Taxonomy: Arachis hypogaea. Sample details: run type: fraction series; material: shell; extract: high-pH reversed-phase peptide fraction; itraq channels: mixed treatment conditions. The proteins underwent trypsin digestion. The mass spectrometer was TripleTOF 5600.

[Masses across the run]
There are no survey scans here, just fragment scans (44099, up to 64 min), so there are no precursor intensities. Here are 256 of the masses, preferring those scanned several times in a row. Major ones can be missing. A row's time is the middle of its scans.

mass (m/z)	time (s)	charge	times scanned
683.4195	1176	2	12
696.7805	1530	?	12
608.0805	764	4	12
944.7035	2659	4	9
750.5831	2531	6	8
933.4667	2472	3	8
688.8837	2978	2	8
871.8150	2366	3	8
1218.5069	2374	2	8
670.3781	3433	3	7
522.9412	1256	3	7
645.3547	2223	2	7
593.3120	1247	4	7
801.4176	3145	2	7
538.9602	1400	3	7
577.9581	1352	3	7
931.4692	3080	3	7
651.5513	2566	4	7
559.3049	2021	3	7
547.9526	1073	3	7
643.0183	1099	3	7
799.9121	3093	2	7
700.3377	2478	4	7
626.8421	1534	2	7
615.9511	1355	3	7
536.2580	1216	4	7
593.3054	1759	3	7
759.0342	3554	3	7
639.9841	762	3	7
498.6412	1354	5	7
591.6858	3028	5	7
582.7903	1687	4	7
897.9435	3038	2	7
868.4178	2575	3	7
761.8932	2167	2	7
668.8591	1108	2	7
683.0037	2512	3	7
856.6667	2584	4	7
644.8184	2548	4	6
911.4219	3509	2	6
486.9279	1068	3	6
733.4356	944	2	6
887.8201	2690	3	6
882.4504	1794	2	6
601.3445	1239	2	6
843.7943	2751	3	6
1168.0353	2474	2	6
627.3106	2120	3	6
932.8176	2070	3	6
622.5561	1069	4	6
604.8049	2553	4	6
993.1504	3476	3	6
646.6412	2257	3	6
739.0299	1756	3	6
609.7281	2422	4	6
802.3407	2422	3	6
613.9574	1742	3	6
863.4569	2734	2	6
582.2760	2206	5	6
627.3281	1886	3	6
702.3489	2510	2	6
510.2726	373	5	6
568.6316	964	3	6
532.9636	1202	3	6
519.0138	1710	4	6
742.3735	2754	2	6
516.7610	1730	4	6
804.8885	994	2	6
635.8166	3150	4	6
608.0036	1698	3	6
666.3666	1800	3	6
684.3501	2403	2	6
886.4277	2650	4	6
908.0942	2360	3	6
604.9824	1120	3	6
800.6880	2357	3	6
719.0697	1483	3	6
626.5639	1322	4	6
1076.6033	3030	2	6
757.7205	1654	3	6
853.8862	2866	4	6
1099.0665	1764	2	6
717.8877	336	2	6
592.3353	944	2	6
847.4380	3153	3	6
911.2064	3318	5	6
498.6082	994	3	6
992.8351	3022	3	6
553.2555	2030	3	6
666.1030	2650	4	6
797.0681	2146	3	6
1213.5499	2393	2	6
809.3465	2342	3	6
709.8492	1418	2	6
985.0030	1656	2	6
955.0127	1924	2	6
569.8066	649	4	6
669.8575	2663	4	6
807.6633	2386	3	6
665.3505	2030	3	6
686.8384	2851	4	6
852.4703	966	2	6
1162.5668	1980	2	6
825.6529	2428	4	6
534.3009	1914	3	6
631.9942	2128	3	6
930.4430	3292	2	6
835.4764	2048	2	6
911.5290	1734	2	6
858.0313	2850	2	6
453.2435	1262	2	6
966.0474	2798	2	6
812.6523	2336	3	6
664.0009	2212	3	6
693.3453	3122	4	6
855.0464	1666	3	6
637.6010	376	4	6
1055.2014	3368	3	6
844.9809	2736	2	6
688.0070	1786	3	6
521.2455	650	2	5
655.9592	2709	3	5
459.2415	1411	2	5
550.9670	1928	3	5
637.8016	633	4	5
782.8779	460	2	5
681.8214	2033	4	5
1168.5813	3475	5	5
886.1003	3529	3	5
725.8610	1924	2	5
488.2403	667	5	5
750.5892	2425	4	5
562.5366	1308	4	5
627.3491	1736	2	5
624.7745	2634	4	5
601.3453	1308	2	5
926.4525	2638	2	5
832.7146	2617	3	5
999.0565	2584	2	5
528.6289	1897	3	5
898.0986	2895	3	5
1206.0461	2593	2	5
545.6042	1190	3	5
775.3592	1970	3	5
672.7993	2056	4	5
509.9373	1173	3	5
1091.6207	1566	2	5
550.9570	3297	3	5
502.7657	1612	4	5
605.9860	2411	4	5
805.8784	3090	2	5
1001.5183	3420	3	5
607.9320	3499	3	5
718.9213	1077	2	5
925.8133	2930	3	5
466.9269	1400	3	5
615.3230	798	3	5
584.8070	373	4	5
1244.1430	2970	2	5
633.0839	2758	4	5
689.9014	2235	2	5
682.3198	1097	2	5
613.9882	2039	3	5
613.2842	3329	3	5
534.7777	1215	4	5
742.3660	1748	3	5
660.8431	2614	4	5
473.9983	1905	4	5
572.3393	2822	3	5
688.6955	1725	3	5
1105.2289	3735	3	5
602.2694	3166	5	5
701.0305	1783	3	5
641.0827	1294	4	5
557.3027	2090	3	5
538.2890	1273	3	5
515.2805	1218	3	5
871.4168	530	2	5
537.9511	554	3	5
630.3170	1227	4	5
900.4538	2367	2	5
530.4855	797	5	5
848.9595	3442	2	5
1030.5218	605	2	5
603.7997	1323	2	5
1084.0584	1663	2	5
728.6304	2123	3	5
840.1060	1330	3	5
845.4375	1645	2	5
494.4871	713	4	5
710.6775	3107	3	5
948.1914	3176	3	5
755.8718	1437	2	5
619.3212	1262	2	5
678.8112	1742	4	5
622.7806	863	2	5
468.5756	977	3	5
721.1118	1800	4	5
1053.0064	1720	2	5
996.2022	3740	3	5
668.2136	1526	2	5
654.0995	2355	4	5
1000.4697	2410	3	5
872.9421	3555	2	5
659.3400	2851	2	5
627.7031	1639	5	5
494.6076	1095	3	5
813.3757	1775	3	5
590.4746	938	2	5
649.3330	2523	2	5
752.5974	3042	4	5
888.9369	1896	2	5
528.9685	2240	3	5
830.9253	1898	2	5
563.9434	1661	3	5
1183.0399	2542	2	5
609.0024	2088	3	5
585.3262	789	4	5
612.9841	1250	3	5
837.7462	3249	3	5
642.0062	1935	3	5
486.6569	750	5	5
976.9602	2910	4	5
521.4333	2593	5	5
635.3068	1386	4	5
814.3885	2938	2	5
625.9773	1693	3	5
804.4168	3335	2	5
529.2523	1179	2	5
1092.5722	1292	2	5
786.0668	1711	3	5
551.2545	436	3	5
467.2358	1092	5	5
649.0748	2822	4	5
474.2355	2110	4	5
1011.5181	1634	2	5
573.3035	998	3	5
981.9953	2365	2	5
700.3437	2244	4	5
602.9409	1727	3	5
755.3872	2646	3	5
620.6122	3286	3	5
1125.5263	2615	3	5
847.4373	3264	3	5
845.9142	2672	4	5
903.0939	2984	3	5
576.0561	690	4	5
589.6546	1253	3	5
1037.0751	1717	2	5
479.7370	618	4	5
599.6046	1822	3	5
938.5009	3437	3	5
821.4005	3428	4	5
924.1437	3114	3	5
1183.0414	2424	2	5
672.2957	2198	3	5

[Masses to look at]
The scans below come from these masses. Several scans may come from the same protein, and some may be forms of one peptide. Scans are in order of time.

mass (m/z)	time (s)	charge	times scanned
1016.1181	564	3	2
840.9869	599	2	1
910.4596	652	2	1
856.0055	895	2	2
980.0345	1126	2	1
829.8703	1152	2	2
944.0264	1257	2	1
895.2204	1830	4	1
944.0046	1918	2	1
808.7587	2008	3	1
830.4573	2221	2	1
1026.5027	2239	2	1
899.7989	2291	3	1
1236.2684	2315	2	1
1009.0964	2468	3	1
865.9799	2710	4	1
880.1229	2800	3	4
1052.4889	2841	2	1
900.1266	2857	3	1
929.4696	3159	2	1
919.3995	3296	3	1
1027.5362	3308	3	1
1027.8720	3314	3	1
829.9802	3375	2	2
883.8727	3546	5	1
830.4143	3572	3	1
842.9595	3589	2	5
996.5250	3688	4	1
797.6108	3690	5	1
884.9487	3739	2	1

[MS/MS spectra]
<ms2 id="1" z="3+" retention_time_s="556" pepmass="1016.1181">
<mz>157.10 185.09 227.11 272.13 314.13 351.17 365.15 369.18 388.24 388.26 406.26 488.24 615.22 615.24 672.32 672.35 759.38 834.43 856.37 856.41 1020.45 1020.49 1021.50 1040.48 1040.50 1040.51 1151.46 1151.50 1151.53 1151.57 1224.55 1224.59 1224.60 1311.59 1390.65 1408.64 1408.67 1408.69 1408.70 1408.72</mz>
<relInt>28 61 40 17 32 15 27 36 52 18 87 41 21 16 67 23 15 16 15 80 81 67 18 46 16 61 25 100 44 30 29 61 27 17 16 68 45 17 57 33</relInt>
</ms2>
Match: [+304.2054]-TPTDDADMPESSSPSPSPSPSPSPSER
Chance of being right: 90%
Other contenders: none close
Protein: STI1 domain-containing protein (Ahy_A05g025844, A0A445D9P5)
Fragment annotation: 488.24 y4; 672.32 y6; 759.38 y7; 856.41 y8; 1040.50 y10; 1224.59 y12; 1408.67 y14; 406.26 b1; 834.43 b5; 1020.49 b7; 1151.53 b8; 1390.65 y14-H2O; 272.13 int. SSP; 369.18 int. SPSP

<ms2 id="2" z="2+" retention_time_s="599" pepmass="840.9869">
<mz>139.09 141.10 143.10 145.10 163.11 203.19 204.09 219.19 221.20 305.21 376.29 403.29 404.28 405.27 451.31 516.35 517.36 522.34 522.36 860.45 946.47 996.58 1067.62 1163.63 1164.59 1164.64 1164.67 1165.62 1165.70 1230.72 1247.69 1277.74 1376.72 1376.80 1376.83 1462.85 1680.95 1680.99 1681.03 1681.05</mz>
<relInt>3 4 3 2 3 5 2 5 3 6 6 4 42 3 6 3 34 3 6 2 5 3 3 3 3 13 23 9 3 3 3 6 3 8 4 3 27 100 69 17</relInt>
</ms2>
Match: [+304.2054]-VIPAGSSSGVAK[+304.2054]
Chance of being right: 99%
Other contenders: none close
Protein: Small ribosomal subunit protein uS17 (Ahy_A03g012524, A0A445DTK9)
Fragment annotation: 451.31 y1; 522.36 y2; 996.58 y8; 1067.62 y9; 1164.67 y10; 1277.74 y11; 404.28 b1; 517.36 b2; 1230.72 b11; 376.29 a1; 1681.03 prec

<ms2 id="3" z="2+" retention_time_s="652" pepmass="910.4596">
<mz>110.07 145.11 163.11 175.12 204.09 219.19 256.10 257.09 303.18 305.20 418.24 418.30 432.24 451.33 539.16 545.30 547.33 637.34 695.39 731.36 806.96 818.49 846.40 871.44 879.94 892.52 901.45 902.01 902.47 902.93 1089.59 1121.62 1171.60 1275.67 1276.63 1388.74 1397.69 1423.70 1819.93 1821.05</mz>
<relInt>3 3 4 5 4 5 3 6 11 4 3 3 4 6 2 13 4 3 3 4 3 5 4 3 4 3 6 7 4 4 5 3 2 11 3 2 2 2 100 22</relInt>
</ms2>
Match: [+304.2054]-LEVGDRDADIEQR
Chance of being right: 99%
Other contenders: none close
Protein: Protein TIC110 (Ahy_A07g032664, A0A445C7A4)
Fragment annotation: 303.18 y2; 545.30 y4; 731.36 y6; 846.40 y7; 418.30 b1; 547.33 b2; 1089.59 b7; 1275.67 b9; 1388.74 b10

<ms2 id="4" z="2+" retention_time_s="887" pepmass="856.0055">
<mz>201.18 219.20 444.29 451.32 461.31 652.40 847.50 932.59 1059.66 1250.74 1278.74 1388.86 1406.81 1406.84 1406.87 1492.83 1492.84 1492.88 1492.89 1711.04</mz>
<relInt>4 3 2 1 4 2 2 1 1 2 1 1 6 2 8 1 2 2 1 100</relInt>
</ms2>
Match: [+304.2054]-RPFAAIVGGSK[+304.2054]
Chance of being right: 90%
Other contenders: none close
Protein: Phosphoglycerate kinase (Ahy_B08g090730, A0A444Y0K3)
Fragment annotation: 451.32 y1; 652.40 y4; 1250.74 y10; 461.31 b1; 847.50 b5; 1059.66 b7; 1711.04 prec

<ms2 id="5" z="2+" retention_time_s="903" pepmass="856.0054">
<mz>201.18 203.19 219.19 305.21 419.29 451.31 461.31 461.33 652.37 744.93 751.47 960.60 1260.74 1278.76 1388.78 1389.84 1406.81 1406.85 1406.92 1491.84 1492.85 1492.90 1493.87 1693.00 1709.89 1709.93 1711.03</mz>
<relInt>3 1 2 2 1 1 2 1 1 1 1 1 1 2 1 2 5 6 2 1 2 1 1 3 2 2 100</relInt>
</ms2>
Match: [+304.2054]-RPFAAIVGGSK[+304.2054]
Chance of being right: 90%
Other contenders: none close
Protein: Phosphoglycerate kinase (Ahy_B08g090730, A0A444Y0K3)
Fragment annotation: 451.31 y1; 751.47 y5; 461.31 b1; 960.60 b6; 1260.74 b10

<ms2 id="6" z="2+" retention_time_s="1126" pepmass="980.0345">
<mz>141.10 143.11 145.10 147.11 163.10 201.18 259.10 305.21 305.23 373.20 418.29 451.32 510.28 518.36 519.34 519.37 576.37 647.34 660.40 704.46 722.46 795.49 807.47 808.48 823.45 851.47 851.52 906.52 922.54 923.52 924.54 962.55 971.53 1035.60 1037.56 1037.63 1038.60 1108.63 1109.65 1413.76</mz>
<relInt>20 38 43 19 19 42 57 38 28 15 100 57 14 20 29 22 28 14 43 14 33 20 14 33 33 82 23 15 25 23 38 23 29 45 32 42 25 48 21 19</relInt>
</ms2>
Match: [+304.2054]-LQNYTLAPESSK[+304.2054]
Chance of being right: 99%
Other contenders: none close
Protein: Coatomer subunit beta (Ahy_A09g046749, A0A445BQU1)
Fragment annotation: 451.32 y1; 851.47 y5; 1035.60 y7; 1413.76 y10; 418.29 b1; 660.40 b3; 823.45 b4; 1108.63 b7; 518.36 a2; 971.53 prec-NH3++

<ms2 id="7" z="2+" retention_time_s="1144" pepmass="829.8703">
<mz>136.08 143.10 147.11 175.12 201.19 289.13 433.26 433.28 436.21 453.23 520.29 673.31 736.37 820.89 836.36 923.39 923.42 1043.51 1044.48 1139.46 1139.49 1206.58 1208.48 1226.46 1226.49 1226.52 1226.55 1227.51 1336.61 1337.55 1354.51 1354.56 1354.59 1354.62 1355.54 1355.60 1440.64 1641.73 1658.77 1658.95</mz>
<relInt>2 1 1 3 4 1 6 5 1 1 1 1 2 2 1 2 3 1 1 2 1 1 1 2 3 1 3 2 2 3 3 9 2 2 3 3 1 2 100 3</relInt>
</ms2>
Match: [+304.2054]-QSSESYGYFMR
Chance of being right: 99%
Other contenders: none close
Protein: SHSP domain-containing protein (Ahy_B07g088599, A0A444YEY7)
Fragment annotation: 175.12 y1; 453.23 y3; 673.31 y5; 836.36 y6; 923.42 y7; 1139.49 y9; 1226.52 y10; 433.28 b1; 520.29 b2; 736.37 b4; 1043.51 b7; 1206.58 b8; 289.13 y2-NH3; 436.21 y3-NH3; 1208.48 y10-H2O; 1336.61 b9-NH3; 820.89 prec-H2O++; 136.08 imm Y

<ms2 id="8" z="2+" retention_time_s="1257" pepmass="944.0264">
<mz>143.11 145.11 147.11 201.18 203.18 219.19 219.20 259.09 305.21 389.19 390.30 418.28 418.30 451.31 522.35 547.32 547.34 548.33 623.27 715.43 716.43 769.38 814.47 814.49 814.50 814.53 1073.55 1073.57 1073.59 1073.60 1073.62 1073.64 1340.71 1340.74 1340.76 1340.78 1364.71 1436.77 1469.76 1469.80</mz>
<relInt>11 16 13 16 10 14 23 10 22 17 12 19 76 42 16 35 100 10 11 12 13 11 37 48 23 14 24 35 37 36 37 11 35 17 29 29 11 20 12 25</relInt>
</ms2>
Match: [+304.2054]-IEPAVPYQYAK[+304.2054]
Chance of being right: 99%
Other contenders: none close
Protein: Allene oxide synthase (Ahy_B03g068169, A0A445A908)
Fragment annotation: 522.35 y2; 1073.59 y6; 1340.76 y9; 1469.80 y10; 418.30 b1; 547.34 b2; 715.43 b4; 814.50 b5; 1436.77 b10; 390.30 a1

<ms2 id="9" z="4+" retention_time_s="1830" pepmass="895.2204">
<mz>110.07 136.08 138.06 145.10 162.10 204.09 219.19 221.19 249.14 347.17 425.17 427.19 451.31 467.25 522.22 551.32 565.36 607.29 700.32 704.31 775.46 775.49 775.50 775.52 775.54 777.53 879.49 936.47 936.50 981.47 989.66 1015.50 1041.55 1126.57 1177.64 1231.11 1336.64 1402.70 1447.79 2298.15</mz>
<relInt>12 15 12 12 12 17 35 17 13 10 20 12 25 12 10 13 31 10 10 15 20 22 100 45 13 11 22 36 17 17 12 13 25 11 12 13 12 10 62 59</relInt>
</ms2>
Match: [+304.2054]-TYPEGYK[+304.2054]PPDDPISEYQTIPLNK[+304.2054]
Chance of being right: 90%
Other contenders: none close
Protein: MPN domain-containing protein (Ahy_A08g040750, A0A445C072)
Fragment annotation: 451.31 y1; 565.36 y2; 775.50 y4; 1015.50 b6; 1447.79 b7; 936.47 b11++; 1041.55 b13++; 2298.15 b15; 1231.11 b16++; 551.32 b2-H2O; 425.17 int. PPDD

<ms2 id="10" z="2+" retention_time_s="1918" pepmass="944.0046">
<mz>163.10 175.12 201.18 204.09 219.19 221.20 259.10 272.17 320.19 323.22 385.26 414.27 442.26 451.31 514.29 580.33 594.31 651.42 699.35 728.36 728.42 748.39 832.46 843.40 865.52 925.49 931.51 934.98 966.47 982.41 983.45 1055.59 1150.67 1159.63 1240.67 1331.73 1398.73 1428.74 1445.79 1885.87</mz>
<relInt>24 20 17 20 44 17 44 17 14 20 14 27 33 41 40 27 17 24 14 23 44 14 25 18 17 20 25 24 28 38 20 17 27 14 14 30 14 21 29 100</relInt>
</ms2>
Match: [+304.2054]-HNYLVLDVDEIPR
Chance of being right: 99%
Other contenders: none close
Protein: Acetolactate synthase (Ahy_A08g041222, A0A445C208)
Fragment annotation: 175.12 y1; 385.26 y3; 514.29 y4; 1055.59 y9; 1331.73 y11; 1445.79 y12; 442.26 b1; 832.46 b4; 1159.63 b7; 580.33 b7++; 1150.67 y10-H2O; 1428.74 y12-NH3; 414.27 a1

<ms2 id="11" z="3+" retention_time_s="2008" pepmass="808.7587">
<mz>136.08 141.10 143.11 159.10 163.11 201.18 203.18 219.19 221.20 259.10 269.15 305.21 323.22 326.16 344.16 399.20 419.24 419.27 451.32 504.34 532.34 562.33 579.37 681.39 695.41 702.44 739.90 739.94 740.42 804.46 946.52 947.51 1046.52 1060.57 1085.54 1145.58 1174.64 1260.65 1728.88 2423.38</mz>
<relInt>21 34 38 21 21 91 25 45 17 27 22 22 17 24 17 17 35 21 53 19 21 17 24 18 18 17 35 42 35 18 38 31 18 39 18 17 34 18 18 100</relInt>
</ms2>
Match: [+304.2054]-NLGLEDWREELSVQK[+304.2054]
Chance of being right: 90%
Other contenders: none close
Protein: Acetolactate synthase (Ahy_A08g041222, A0A445C208)
Fragment annotation: 451.32 y1; 579.37 y2; 739.90 y9++; 532.34 b2; 702.44 b4; 946.52 b6; 1728.88 b12-H2O; 504.34 a2

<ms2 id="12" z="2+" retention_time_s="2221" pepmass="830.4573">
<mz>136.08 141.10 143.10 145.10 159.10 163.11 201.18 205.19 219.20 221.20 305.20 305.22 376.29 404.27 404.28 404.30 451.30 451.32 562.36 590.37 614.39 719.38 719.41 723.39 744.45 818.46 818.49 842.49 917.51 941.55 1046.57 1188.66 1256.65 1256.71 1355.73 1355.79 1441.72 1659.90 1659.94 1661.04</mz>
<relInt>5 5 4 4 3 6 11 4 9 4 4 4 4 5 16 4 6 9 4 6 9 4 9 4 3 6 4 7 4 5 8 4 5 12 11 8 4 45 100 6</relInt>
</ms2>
Match: [+304.2054]-VWEVVEYK[+304.2054]
Chance of being right: 99%
Other contenders: none close
Protein: Aldose 1-epimerase (Ahy_A05g022821, A0A445D1Z9)
Fragment annotation: 451.32 y1; 614.39 y2; 842.49 y4; 941.55 y5; 404.28 b1; 590.37 b2; 719.41 b3; 818.46 b4; 1046.57 b6; 562.36 a2; 1659.94 prec; 136.08 imm Y

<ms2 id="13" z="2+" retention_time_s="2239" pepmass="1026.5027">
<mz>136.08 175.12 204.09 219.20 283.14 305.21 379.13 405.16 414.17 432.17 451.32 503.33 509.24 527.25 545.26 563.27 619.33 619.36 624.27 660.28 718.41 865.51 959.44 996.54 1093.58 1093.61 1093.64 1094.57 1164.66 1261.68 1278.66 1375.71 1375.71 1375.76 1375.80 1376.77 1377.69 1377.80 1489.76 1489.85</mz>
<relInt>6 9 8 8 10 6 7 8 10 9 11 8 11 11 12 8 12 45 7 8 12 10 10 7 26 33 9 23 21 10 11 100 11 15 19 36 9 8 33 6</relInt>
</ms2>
Match: SSSSTLNPNAPMFVPLAYR
Chance of being right: 90%
Other contenders: none close
Protein: Uncharacterized protein (Ahy_A07g031789, A0A445C4Y2)
Fragment annotation: 175.12 y1; 619.36 y5; 718.41 y6; 996.54 y8; 1093.58 y9; 1278.66 y11; 1375.71 y12; 1489.76 y13; 563.27 b6; 959.44 b10; 432.17 b5-H2O; 545.26 b6-H2O; 660.28 b7-NH3; 283.14 int. PNA; 136.08 imm Y

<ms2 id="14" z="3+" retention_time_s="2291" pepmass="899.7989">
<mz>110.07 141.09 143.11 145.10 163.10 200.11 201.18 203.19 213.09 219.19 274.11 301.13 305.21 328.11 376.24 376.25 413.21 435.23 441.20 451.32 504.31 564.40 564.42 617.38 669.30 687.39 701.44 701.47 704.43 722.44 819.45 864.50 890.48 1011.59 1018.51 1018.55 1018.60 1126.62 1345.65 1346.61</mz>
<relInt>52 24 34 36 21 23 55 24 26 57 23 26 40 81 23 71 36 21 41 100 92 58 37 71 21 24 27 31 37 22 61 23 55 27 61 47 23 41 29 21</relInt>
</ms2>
Match: [+304.2054]-AQISN[+0.9840]AQPDDLIDFYHLK[+304.2054]
Chance of being right: 95%
Other contenders: none close
Protein: Coatomer subunit beta (Ahy_A09g046749, A0A445BQU1)
Fragment annotation: 451.32 y1; 564.40 y2; 701.47 y3; 1011.59 y5; 1126.62 y6; 376.25 b1; 504.31 b2; 617.38 b3; 704.43 b4; 819.45 b5; 890.48 b6; 1018.55 b7; 1345.65 b10; 687.39 b4-NH3; 328.11 int. PDD; 441.20 int. PDDL; 110.07 imm H; 305.21 tag ion

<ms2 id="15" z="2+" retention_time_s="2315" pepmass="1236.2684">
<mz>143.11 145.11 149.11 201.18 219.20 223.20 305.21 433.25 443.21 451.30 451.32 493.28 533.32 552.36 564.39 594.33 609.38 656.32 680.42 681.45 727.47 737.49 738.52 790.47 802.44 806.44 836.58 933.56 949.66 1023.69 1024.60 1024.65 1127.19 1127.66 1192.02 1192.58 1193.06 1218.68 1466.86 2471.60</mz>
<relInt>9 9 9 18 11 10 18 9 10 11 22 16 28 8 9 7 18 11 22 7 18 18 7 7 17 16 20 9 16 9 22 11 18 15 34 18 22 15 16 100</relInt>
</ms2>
Match: [+304.2054]-K[+304.2054]VITLDMGLLVAGTK[+304.2054]
Chance of being right: 99%
Other contenders: none close
Protein: Clp R domain-containing protein (Ahy_A08g041178, A0A445C1V2)
Fragment annotation: 451.32 y1; 552.36 y2; 609.38 y3; 680.42 y4; 836.58 b2; 949.66 b3; 1466.86 b8; 790.47 b9++; 305.21 tag ion

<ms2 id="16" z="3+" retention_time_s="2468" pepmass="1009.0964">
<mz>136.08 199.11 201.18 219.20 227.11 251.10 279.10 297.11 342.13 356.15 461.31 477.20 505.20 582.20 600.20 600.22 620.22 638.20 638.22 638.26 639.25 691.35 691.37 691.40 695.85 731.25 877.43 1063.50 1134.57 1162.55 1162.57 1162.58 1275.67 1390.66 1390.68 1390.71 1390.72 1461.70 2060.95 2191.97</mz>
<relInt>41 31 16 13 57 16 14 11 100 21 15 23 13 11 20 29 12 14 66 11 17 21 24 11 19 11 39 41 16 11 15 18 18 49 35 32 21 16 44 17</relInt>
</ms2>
Match: [+304.2054]-RDDGEWVLDAPEEEDMPVPEDYD
Chance of being right: 99%
Other contenders: none close
Protein: Phospholipase A1 (Ahy_B03g066632, A0A445A4R0)
Fragment annotation: 297.11 y2; 638.22 y5; 461.31 b1; 691.37 b3; 877.43 b5; 1063.50 b6; 1162.58 b7; 1275.67 b8; 1390.68 b9; 695.85 b9++; 1461.70 b10; 2060.95 b15; 2191.97 b16; 279.10 y2-H2O; 620.22 y5-H2O; 1134.57 a7; 731.25 int. PEEEDM; 136.08 imm Y

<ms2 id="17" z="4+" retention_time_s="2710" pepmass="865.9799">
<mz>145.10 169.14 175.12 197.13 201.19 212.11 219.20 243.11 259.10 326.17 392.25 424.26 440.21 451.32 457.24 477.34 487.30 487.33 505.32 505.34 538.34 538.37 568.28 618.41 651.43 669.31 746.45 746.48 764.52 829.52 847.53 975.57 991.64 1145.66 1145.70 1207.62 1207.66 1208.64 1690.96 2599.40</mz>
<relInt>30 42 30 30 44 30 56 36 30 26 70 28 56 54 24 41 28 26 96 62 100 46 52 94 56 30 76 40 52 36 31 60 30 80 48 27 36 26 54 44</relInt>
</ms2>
Match: [+304.2054]-SIIQTQLGIPVENQTLSTNQNLLLSK[+304.2054]
Chance of being right: 90%
Other contenders: none close
Protein: MPN domain-containing protein (Ahy_B06g080449, A0A444YHY9)
Fragment annotation: 451.32 y1; 538.34 y2; 651.43 y3; 764.52 y4; 991.64 y6; 392.25 b1; 505.32 b2; 618.41 b3; 746.48 b4; 847.53 b5; 975.57 b6; 1145.70 b8; 487.33 b2-H2O; 829.52 b5-H2O; 477.34 a2; 440.21 int. PVEN

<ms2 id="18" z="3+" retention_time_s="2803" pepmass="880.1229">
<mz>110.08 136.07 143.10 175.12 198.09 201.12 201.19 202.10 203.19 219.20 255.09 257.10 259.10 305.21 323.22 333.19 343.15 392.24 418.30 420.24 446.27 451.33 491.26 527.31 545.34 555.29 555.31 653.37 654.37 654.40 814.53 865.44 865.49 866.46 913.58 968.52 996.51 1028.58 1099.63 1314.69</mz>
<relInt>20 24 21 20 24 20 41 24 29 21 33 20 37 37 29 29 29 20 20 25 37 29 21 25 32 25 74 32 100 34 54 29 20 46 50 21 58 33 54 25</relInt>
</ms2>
Match: [+304.2054]-SYVPNMISGASQADVGVLVISAR
Chance of being right: 90%
Other contenders: none close
Protein: Tr-type G domain-containing protein (Ahy_A03g010752, A0A445DNE3)
Fragment annotation: 333.19 y3; 446.27 y4; 545.34 y5; 814.53 y8; 913.58 y9; 1099.63 y11; 392.24 b1; 555.31 b2; 654.37 b3; 996.51 b6; 527.31 a2; 968.52 a6; 136.07 imm Y; 305.21 tag ion

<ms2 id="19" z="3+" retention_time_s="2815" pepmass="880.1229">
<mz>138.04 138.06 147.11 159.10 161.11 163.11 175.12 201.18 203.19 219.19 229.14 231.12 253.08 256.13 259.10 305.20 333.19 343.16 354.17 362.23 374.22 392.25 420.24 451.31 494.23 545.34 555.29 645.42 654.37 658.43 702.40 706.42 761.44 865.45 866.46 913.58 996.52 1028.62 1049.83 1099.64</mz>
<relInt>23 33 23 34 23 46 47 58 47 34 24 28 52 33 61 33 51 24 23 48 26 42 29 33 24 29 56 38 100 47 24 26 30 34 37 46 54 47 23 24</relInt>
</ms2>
The same precursor as scan 18 and at about the same time. Shared peaks include that scan's b1, b3, b6, y3, y5, y9 and y11.
Match: [+304.2054]-SYVPNMISGASQADVGVLVISAR
Chance of being right: 90%
Other contenders: none close
Protein: Tr-type G domain-containing protein (Ahy_A03g010752, A0A445DNE3)
Fragment annotation: 175.12 y1; 333.19 y3; 545.34 y5; 658.43 y6; 913.58 y9; 1028.62 y10; 1099.64 y11; 392.25 b1; 654.37 b3; 996.52 b6

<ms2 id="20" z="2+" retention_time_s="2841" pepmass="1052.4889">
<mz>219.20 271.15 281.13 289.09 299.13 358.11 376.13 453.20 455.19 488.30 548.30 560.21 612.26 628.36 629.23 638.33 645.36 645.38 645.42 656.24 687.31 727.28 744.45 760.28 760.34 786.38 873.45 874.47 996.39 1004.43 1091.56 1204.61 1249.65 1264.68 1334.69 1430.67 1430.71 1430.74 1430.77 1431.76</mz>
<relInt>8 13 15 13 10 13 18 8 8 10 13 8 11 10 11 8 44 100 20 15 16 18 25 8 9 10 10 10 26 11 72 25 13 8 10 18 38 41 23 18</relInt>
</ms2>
Match: [+42.0106]-MDSPSNPEISMEVPPYLR
Chance of being right: 90%
Other contenders: none close
Protein: Alpha/beta hydrolase fold-3 domain-containing protein (Ahy_A07g034258, A0A445CBR0)
Fragment annotation: 645.38 y5; 744.45 y6; 1091.56 y9; 1430.74 y12; 289.09 b2; 560.21 b5; 358.11 b3-H2O; 656.24 b6-H2O; 996.39 b9-NH3; 281.13 int. PSN-H2O; 299.13 int. PSN; 687.31 int. PEISME

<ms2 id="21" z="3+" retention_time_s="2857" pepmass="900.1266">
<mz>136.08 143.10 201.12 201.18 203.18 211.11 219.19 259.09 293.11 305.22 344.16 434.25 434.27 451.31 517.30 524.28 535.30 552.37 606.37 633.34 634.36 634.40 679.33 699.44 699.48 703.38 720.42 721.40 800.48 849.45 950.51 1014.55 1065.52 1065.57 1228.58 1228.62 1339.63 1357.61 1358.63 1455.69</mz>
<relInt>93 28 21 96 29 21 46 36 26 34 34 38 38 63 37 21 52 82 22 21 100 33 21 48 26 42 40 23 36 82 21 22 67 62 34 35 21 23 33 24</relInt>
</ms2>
Match: [+304.2054]-ETVSQTDYEVDLITTFTK[+304.2054]
Chance of being right: 99%
Other contenders: none close
Protein: Thylakoid lumenal 29 kDa protein, chloroplastic (Ahy_B07g086175, A0A444Y967)
Fragment annotation: 451.31 y1; 552.37 y2; 699.44 y3; 800.48 y4; 434.25 b1; 535.30 b2; 634.36 b3; 721.40 b4; 849.45 b5; 950.51 b6; 1065.52 b7; 1228.58 b8; 1357.61 b9; 517.30 b2-H2O; 703.38 b4-H2O; 1339.63 b9-H2O; 606.37 a3; 201.12 int. TV; 136.08 imm Y

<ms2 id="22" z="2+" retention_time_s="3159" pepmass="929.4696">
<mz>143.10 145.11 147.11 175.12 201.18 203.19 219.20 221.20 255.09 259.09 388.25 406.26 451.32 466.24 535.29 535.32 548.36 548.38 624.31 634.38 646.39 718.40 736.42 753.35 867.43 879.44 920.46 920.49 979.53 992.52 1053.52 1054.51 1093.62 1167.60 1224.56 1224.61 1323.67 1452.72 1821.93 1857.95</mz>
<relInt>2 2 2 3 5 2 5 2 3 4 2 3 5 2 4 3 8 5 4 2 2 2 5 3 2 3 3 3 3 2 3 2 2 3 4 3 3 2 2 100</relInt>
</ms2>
Match: [+304.2054]-TEVMNLLESAGFSR
Chance of being right: 99%
Other contenders: none close
Protein: SMC hinge domain-containing protein (Ahy_A07g031603, A0A445C4G7)
Fragment annotation: 175.12 y1; 466.24 y4; 624.31 y6; 753.35 y7; 979.53 y9; 1224.61 y11; 1323.67 y12; 1452.72 y13; 406.26 b1; 634.38 b3; 879.44 b5; 992.52 b6; 920.49 prec-H2O++

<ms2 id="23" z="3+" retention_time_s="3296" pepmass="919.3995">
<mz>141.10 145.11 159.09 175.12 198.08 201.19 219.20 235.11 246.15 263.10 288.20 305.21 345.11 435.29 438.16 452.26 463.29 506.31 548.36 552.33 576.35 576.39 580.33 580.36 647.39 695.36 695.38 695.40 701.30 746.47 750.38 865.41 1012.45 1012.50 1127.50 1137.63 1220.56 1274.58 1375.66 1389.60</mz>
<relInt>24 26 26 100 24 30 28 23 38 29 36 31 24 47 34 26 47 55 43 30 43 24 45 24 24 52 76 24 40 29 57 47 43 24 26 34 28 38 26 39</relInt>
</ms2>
Match: [+304.2054]-FQDPQNDAFDFDFDEDAIFR
Chance of being right: 90%
Other contenders: none close
Protein: a variant or close relative of Uncharacterized protein (Ahy_A07g031789, A0A445C4Y2)
Fragment annotation: 175.12 y1; 506.31 y4; 750.38 y6; 865.41 y7; 1127.50 y9; 1274.58 y10; 1389.60 y11; 695.38 b3; 305.21 tag ion

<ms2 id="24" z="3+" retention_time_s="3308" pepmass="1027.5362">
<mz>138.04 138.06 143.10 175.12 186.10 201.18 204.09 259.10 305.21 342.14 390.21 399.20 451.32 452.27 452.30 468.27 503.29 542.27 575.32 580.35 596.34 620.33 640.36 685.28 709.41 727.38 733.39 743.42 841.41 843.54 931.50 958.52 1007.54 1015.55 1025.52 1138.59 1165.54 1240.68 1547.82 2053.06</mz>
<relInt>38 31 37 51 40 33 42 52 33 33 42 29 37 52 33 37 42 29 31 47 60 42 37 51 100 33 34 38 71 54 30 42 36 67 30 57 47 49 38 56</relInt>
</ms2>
Match: [+304.2054]-FSTSNPSITLQGSSEILGNGVLALTNR
Chance of being right: 60%
Other contenders: something else, probability 40%
Protein: Bark agglutinin (Ahy_B09g098671, A0A444XRS0), if the peptide is right
Fragment annotation: 175.12 y1; 390.21 y3; 503.29 y4; 640.36 b3; 1025.52 b7; 1138.59 b8; 305.21 tag ion

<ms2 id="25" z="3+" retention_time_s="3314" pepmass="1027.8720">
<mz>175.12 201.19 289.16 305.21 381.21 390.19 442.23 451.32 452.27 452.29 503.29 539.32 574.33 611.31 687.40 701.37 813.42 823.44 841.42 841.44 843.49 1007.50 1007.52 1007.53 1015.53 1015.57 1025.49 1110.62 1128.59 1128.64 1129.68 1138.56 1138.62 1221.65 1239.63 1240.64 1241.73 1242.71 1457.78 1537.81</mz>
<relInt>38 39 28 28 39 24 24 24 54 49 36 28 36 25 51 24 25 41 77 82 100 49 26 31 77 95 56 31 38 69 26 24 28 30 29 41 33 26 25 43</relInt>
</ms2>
Match: [+304.2054]-FSTSNPSITLQGSSEILGN[+0.9840]GVLALTNR
Chance of being right: 85%
Other contenders: something else, probability 15%
Protein: Bark agglutinin (Ahy_B09g098671, A0A444XRS0)
Fragment annotation: 175.12 y1; 289.16 y2; 503.29 y4; 574.33 y5; 687.40 y6; 843.49 y8; 1015.57 y10; 1128.64 y11; 1241.73 y12; 1457.78 y14; 1221.65 y24++; 452.27 b1; 539.32 b2; 841.44 b5; 1138.62 b8; 1239.63 b9; 1537.81 b12; 1110.62 y11-H2O; 823.44 b5-H2O; 1007.52 b7-H2O; 305.21 tag ion; 1240.64 b9 isotope

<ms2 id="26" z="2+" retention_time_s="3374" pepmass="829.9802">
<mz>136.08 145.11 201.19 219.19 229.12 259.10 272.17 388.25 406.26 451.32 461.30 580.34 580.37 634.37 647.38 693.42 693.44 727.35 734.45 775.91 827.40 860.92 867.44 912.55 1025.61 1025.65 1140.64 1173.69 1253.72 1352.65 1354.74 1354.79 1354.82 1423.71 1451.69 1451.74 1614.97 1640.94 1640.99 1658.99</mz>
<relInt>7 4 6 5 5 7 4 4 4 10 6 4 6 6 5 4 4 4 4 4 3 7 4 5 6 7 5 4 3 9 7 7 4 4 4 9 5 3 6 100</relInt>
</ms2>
Match: [+304.2054]-TIDIALELITPR
Chance of being right: 90%
Other contenders: none close
Protein: Coatomer subunit beta (Ahy_A09g046749, A0A445BQU1)
Fragment annotation: 272.17 y2; 912.55 y8; 1025.61 y9; 1140.64 y10; 1253.72 y11; 406.26 b1; 634.37 b3; 1173.69 b8; 1658.99 prec

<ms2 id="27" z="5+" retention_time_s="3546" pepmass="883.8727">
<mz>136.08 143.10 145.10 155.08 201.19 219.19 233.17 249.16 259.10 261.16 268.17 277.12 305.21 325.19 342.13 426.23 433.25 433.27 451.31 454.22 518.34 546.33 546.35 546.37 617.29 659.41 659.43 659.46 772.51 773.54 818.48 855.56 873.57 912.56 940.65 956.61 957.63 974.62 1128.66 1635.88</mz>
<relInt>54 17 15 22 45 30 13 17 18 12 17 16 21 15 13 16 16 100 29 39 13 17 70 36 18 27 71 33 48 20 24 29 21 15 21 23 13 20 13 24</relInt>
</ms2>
Match: [+304.2054]-QLLLTTPGLGEYISGSILFEETLYQSTTDGK[+304.2054]K[+304.2054]
Chance of being right: 90%
Other contenders: none close
Protein: Fructose-bisphosphate aldolase (Ahy_B09g099913, A0A444XV97)
Fragment annotation: 451.31 y1; 940.65 y3; 818.48 y9++; 433.27 b1; 546.35 b2; 659.43 b3; 772.51 b4; 873.57 b5; 974.62 b6; 1635.88 y24-NH3++; 855.56 b5-H2O; 956.61 b6-H2O; 155.08 int. PG; 268.17 int. PGL; 277.12 int. FE; 617.29 int. PGLGEY; 136.08 imm Y; 305.21 tag ion

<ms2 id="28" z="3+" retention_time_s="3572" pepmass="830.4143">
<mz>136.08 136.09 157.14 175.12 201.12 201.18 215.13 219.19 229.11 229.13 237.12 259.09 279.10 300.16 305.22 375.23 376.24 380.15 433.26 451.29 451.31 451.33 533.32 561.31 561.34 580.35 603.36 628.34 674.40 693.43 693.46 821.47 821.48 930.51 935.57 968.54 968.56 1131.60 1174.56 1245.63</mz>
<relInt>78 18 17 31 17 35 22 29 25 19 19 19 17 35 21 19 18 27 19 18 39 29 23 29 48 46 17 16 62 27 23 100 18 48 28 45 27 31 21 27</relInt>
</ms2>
Match: [+304.2054]-GAQLFFYLADEGGNVLDLSR
Chance of being right: 90%
Other contenders: none close
Protein: Mannosyl-oligosaccharide glucosidase (Ahy_B03g061827, A0A444ZS71)
Fragment annotation: 175.12 y1; 603.36 y5; 930.51 y9; 1245.63 y12; 561.34 b3; 821.48 b5; 968.56 b6; 237.12 y4-NH3++; 300.16 int. LAD; 136.08 imm Y; 305.22 tag ion

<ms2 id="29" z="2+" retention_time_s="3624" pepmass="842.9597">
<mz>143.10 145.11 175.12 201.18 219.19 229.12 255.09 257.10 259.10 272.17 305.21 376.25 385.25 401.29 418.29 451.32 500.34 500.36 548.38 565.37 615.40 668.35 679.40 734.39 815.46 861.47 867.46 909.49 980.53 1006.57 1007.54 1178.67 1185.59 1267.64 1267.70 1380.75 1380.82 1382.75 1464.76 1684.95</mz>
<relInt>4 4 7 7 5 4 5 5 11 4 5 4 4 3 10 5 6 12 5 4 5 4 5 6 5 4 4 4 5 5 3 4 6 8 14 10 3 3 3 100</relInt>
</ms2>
Match: [+304.2054]-IFNYVEDVLIR
Chance of being right: 99%
Other contenders: none close
Protein: Allene oxide synthase (Ahy_B03g068169, A0A445A908)
Fragment annotation: 175.12 y1; 401.29 y3; 500.36 y4; 1006.57 y8; 418.29 b1; 565.37 b2; 679.40 b3; 1185.59 b7; 1267.64 b8-NH3; 1380.75 b9-NH3

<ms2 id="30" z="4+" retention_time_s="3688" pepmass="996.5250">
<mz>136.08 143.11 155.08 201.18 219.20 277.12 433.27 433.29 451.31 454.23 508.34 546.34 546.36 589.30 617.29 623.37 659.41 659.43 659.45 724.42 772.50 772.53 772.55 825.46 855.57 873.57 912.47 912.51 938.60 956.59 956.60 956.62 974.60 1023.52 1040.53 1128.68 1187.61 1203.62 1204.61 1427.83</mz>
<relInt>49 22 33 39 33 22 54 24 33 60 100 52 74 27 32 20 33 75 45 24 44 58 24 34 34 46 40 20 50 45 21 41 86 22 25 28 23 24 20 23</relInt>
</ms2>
Compared with scan 27, the neutral mass is about 432.26 Da lighter. The peaks in common include scan 27's b1, b2, b4, b5, b6 and y1.
Match: [+304.2054]-QLLLTTPGLGEYISGSILFEETLYQSTTDGK[+304.2054]
Chance of being right: 99%
Other contenders: none close
Protein: Fructose-bisphosphate aldolase (Ahy_B09g099913, A0A444XV97)
Fragment annotation: 451.31 y1; 508.34 y2; 623.37 y3; 724.42 y4; 825.46 y5; 1040.53 y7; 1203.62 y8; 433.27 b1; 546.36 b2; 659.45 b3; 772.53 b4; 873.57 b5; 974.60 b6; 1128.68 b8; 1427.83 b11; 1023.52 y7-NH3; 855.57 b5-H2O; 956.60 b6-H2O; 277.12 int. FE; 454.23 int. PGLGE; 617.29 int. PGLGEY; 136.08 imm Y

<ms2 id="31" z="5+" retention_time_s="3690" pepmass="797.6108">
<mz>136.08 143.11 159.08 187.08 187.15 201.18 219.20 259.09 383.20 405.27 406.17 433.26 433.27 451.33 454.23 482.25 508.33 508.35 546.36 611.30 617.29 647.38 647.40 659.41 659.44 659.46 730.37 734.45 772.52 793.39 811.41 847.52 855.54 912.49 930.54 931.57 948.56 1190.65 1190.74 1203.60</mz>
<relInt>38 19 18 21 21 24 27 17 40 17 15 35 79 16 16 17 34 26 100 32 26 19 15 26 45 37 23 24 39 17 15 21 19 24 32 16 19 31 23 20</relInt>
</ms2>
Match: [+304.2054]-QLLLTTPGLGEYISGSILFEETLYQSTTDGK[+304.2054] isolated at M+1
Chance of being right: 60%
Other contenders: something else, probability 40%
Protein: Fructose-bisphosphate aldolase (Ahy_B09g099913, A0A444XV97), if the peptide is right
Fragment annotation: 508.35 y2; 912.49 y6; 1203.60 y8; 433.27 b1; 546.36 b2; 659.44 b3; 772.52 b4; 405.27 a1; 617.29 int. PGLGEY; 136.08 imm Y

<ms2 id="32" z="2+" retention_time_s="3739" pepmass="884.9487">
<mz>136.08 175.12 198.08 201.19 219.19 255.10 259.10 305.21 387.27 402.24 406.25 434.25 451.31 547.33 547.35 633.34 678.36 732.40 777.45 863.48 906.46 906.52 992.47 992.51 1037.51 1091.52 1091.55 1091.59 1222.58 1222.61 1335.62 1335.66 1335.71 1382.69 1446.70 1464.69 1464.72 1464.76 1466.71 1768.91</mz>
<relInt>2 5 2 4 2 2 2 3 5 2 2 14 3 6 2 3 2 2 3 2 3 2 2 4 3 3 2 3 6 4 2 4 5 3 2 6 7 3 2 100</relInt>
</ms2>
Match: [+304.2054]-EIMVEMVMDVLR
Chance of being right: 99%
Other contenders: none close
Protein: Coatomer subunit beta (Ahy_A09g046749, A0A445BQU1)
Fragment annotation: 175.12 y1; 387.27 y3; 633.34 y5; 732.40 y6; 1091.55 y9; 1222.61 y10; 1335.71 y11; 434.25 b1; 547.35 b2; 777.45 b4; 1382.69 b9

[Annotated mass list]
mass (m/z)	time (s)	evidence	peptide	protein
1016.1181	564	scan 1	[+304.2054]-TPTDDADMPESSSPSPSPSPSPSPSER	STI1 domain-containing protein (A0A445D9P5)
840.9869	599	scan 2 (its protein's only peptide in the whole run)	[+304.2054]-VIPAGSSSGVAK[+304.2054]	Small ribosomal subunit protein uS17 (A0A445DTK9) (rests on one peptide)
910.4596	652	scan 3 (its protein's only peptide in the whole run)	[+304.2054]-LEVGDRDADIEQR	Protein TIC110 (A0A445C7A4) (rests on one peptide)
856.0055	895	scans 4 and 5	[+304.2054]-RPFAAIVGGSK[+304.2054]	Phosphoglycerate kinase (A0A444Y0K3)
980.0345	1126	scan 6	[+304.2054]-LQNYTLAPESSK[+304.2054]	Coatomer subunit beta (A0A445BQU1)
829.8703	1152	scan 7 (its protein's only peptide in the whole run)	[+304.2054]-QSSESYGYFMR	SHSP domain-containing protein (A0A444YEY7) (rests on one peptide)
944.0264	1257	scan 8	[+304.2054]-IEPAVPYQYAK[+304.2054]	Allene oxide synthase (A0A445A908)
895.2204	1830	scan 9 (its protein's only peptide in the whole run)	[+304.2054]-TYPEGYK[+304.2054]PPDDPISEYQTIPLNK[+304.2054]	MPN domain-containing protein (A0A445C072) (rests on one peptide)
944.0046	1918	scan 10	[+304.2054]-HNYLVLDVDEIPR	Acetolactate synthase (A0A445C208)
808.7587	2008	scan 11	[+304.2054]-NLGLEDWREELSVQK[+304.2054]	Acetolactate synthase (A0A445C208)
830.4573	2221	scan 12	[+304.2054]-VWEVVEYK[+304.2054]	Aldose 1-epimerase (A0A445D1Z9)
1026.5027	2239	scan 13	SSSSTLNPNAPMFVPLAYR	Uncharacterized protein (A0A445C4Y2)
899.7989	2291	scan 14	[+304.2054]-AQISN[+0.9840]AQPDDLIDFYHLK[+304.2054]	Coatomer subunit beta (A0A445BQU1)
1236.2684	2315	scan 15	[+304.2054]-K[+304.2054]VITLDMGLLVAGTK[+304.2054]	Clp R domain-containing protein (A0A445C1V2)
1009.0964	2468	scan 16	[+304.2054]-RDDGEWVLDAPEEEDMPVPEDYD	Phospholipase A1 (A0A445A4R0)
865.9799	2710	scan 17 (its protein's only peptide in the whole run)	[+304.2054]-SIIQTQLGIPVENQTLSTNQNLLLSK[+304.2054]	MPN domain-containing protein (A0A444YHY9) (rests on one peptide)
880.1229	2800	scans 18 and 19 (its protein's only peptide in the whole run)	[+304.2054]-SYVPNMISGASQADVGVLVISAR	Tr-type G domain-containing protein (A0A445DNE3) (rests on one peptide)
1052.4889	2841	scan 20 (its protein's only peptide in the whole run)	[+42.0106]-MDSPSNPEISMEVPPYLR	Alpha/beta hydrolase fold-3 domain-containing protein (A0A445CBR0) (rests on one peptide)
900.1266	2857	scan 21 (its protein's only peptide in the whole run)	[+304.2054]-ETVSQTDYEVDLITTFTK[+304.2054]	Thylakoid lumenal 29 kDa protein, chloroplastic (A0A444Y967) (rests on one peptide)
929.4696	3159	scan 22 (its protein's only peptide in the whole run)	[+304.2054]-TEVMNLLESAGFSR	SMC hinge domain-containing protein (A0A445C4G7) (rests on one peptide)
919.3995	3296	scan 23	[+304.2054]-FQDPQNDAFDFDFDEDAIFR	a variant or close relative of Uncharacterized protein (A0A445C4Y2)
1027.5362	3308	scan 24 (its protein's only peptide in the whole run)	[+304.2054]-FSTSNPSITLQGSSEILGNGVLALTNR (uncertain)	Bark agglutinin (A0A444XRS0), if the peptide is right (rests on one peptide)
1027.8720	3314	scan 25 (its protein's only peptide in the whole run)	[+304.2054]-FSTSNPSITLQGSSEILGN[+0.9840]GVLALTNR	Bark agglutinin (A0A444XRS0) (rests on one peptide)
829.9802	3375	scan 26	[+304.2054]-TIDIALELITPR	Coatomer subunit beta (A0A445BQU1)
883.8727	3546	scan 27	[+304.2054]-QLLLTTPGLGEYISGSILFEETLYQSTTDGK[+304.2054]K[+304.2054]	Fructose-bisphosphate aldolase (A0A444XV97)
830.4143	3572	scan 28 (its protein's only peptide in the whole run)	[+304.2054]-GAQLFFYLADEGGNVLDLSR	Mannosyl-oligosaccharide glucosidase (A0A444ZS71) (rests on one peptide)
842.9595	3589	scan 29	[+304.2054]-IFNYVEDVLIR	Allene oxide synthase (A0A445A908)
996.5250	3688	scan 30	[+304.2054]-QLLLTTPGLGEYISGSILFEETLYQSTTDGK[+304.2054]	Fructose-bisphosphate aldolase (A0A444XV97)
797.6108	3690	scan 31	[+304.2054]-QLLLTTPGLGEYISGSILFEETLYQSTTDGK[+304.2054] isolated at M+1 (uncertain)	Fructose-bisphosphate aldolase (A0A444XV97), if the peptide is right
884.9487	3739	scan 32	[+304.2054]-EIMVEMVMDVLR	Coatomer subunit beta (A0A445BQU1)

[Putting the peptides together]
- Scans 6, 14, 26 and 32: 4 peptides of Coatomer subunit beta (Ahy_A09g046749, A0A445BQU1). These scans cover residues 312-323, 336-347, 664-681 and 775-786 of its 951 residues.
- Scans 8 and 29: 2 peptides of Allene oxide synthase (Ahy_B03g068169, A0A445A908). These scans cover residues 223-233 and 348-358 of its 482 residues.
- Scans 10 and 11: 2 peptides of Acetolactate synthase (Ahy_A08g041222, A0A445C208). These scans cover residues 216-228 and 430-444 of its 666 residues.
- Scans 13 and 23: 2 peptides of Uncharacterized protein (Ahy_A07g031789, A0A445C4Y2) or of its close relatives.
- Scans 27 and 30: 2 peptides of Fructose-bisphosphate aldolase (Ahy_B09g099913, A0A444XV97). These scans cover residues 96-127 of its 394 residues. Scan 31 may belong here too.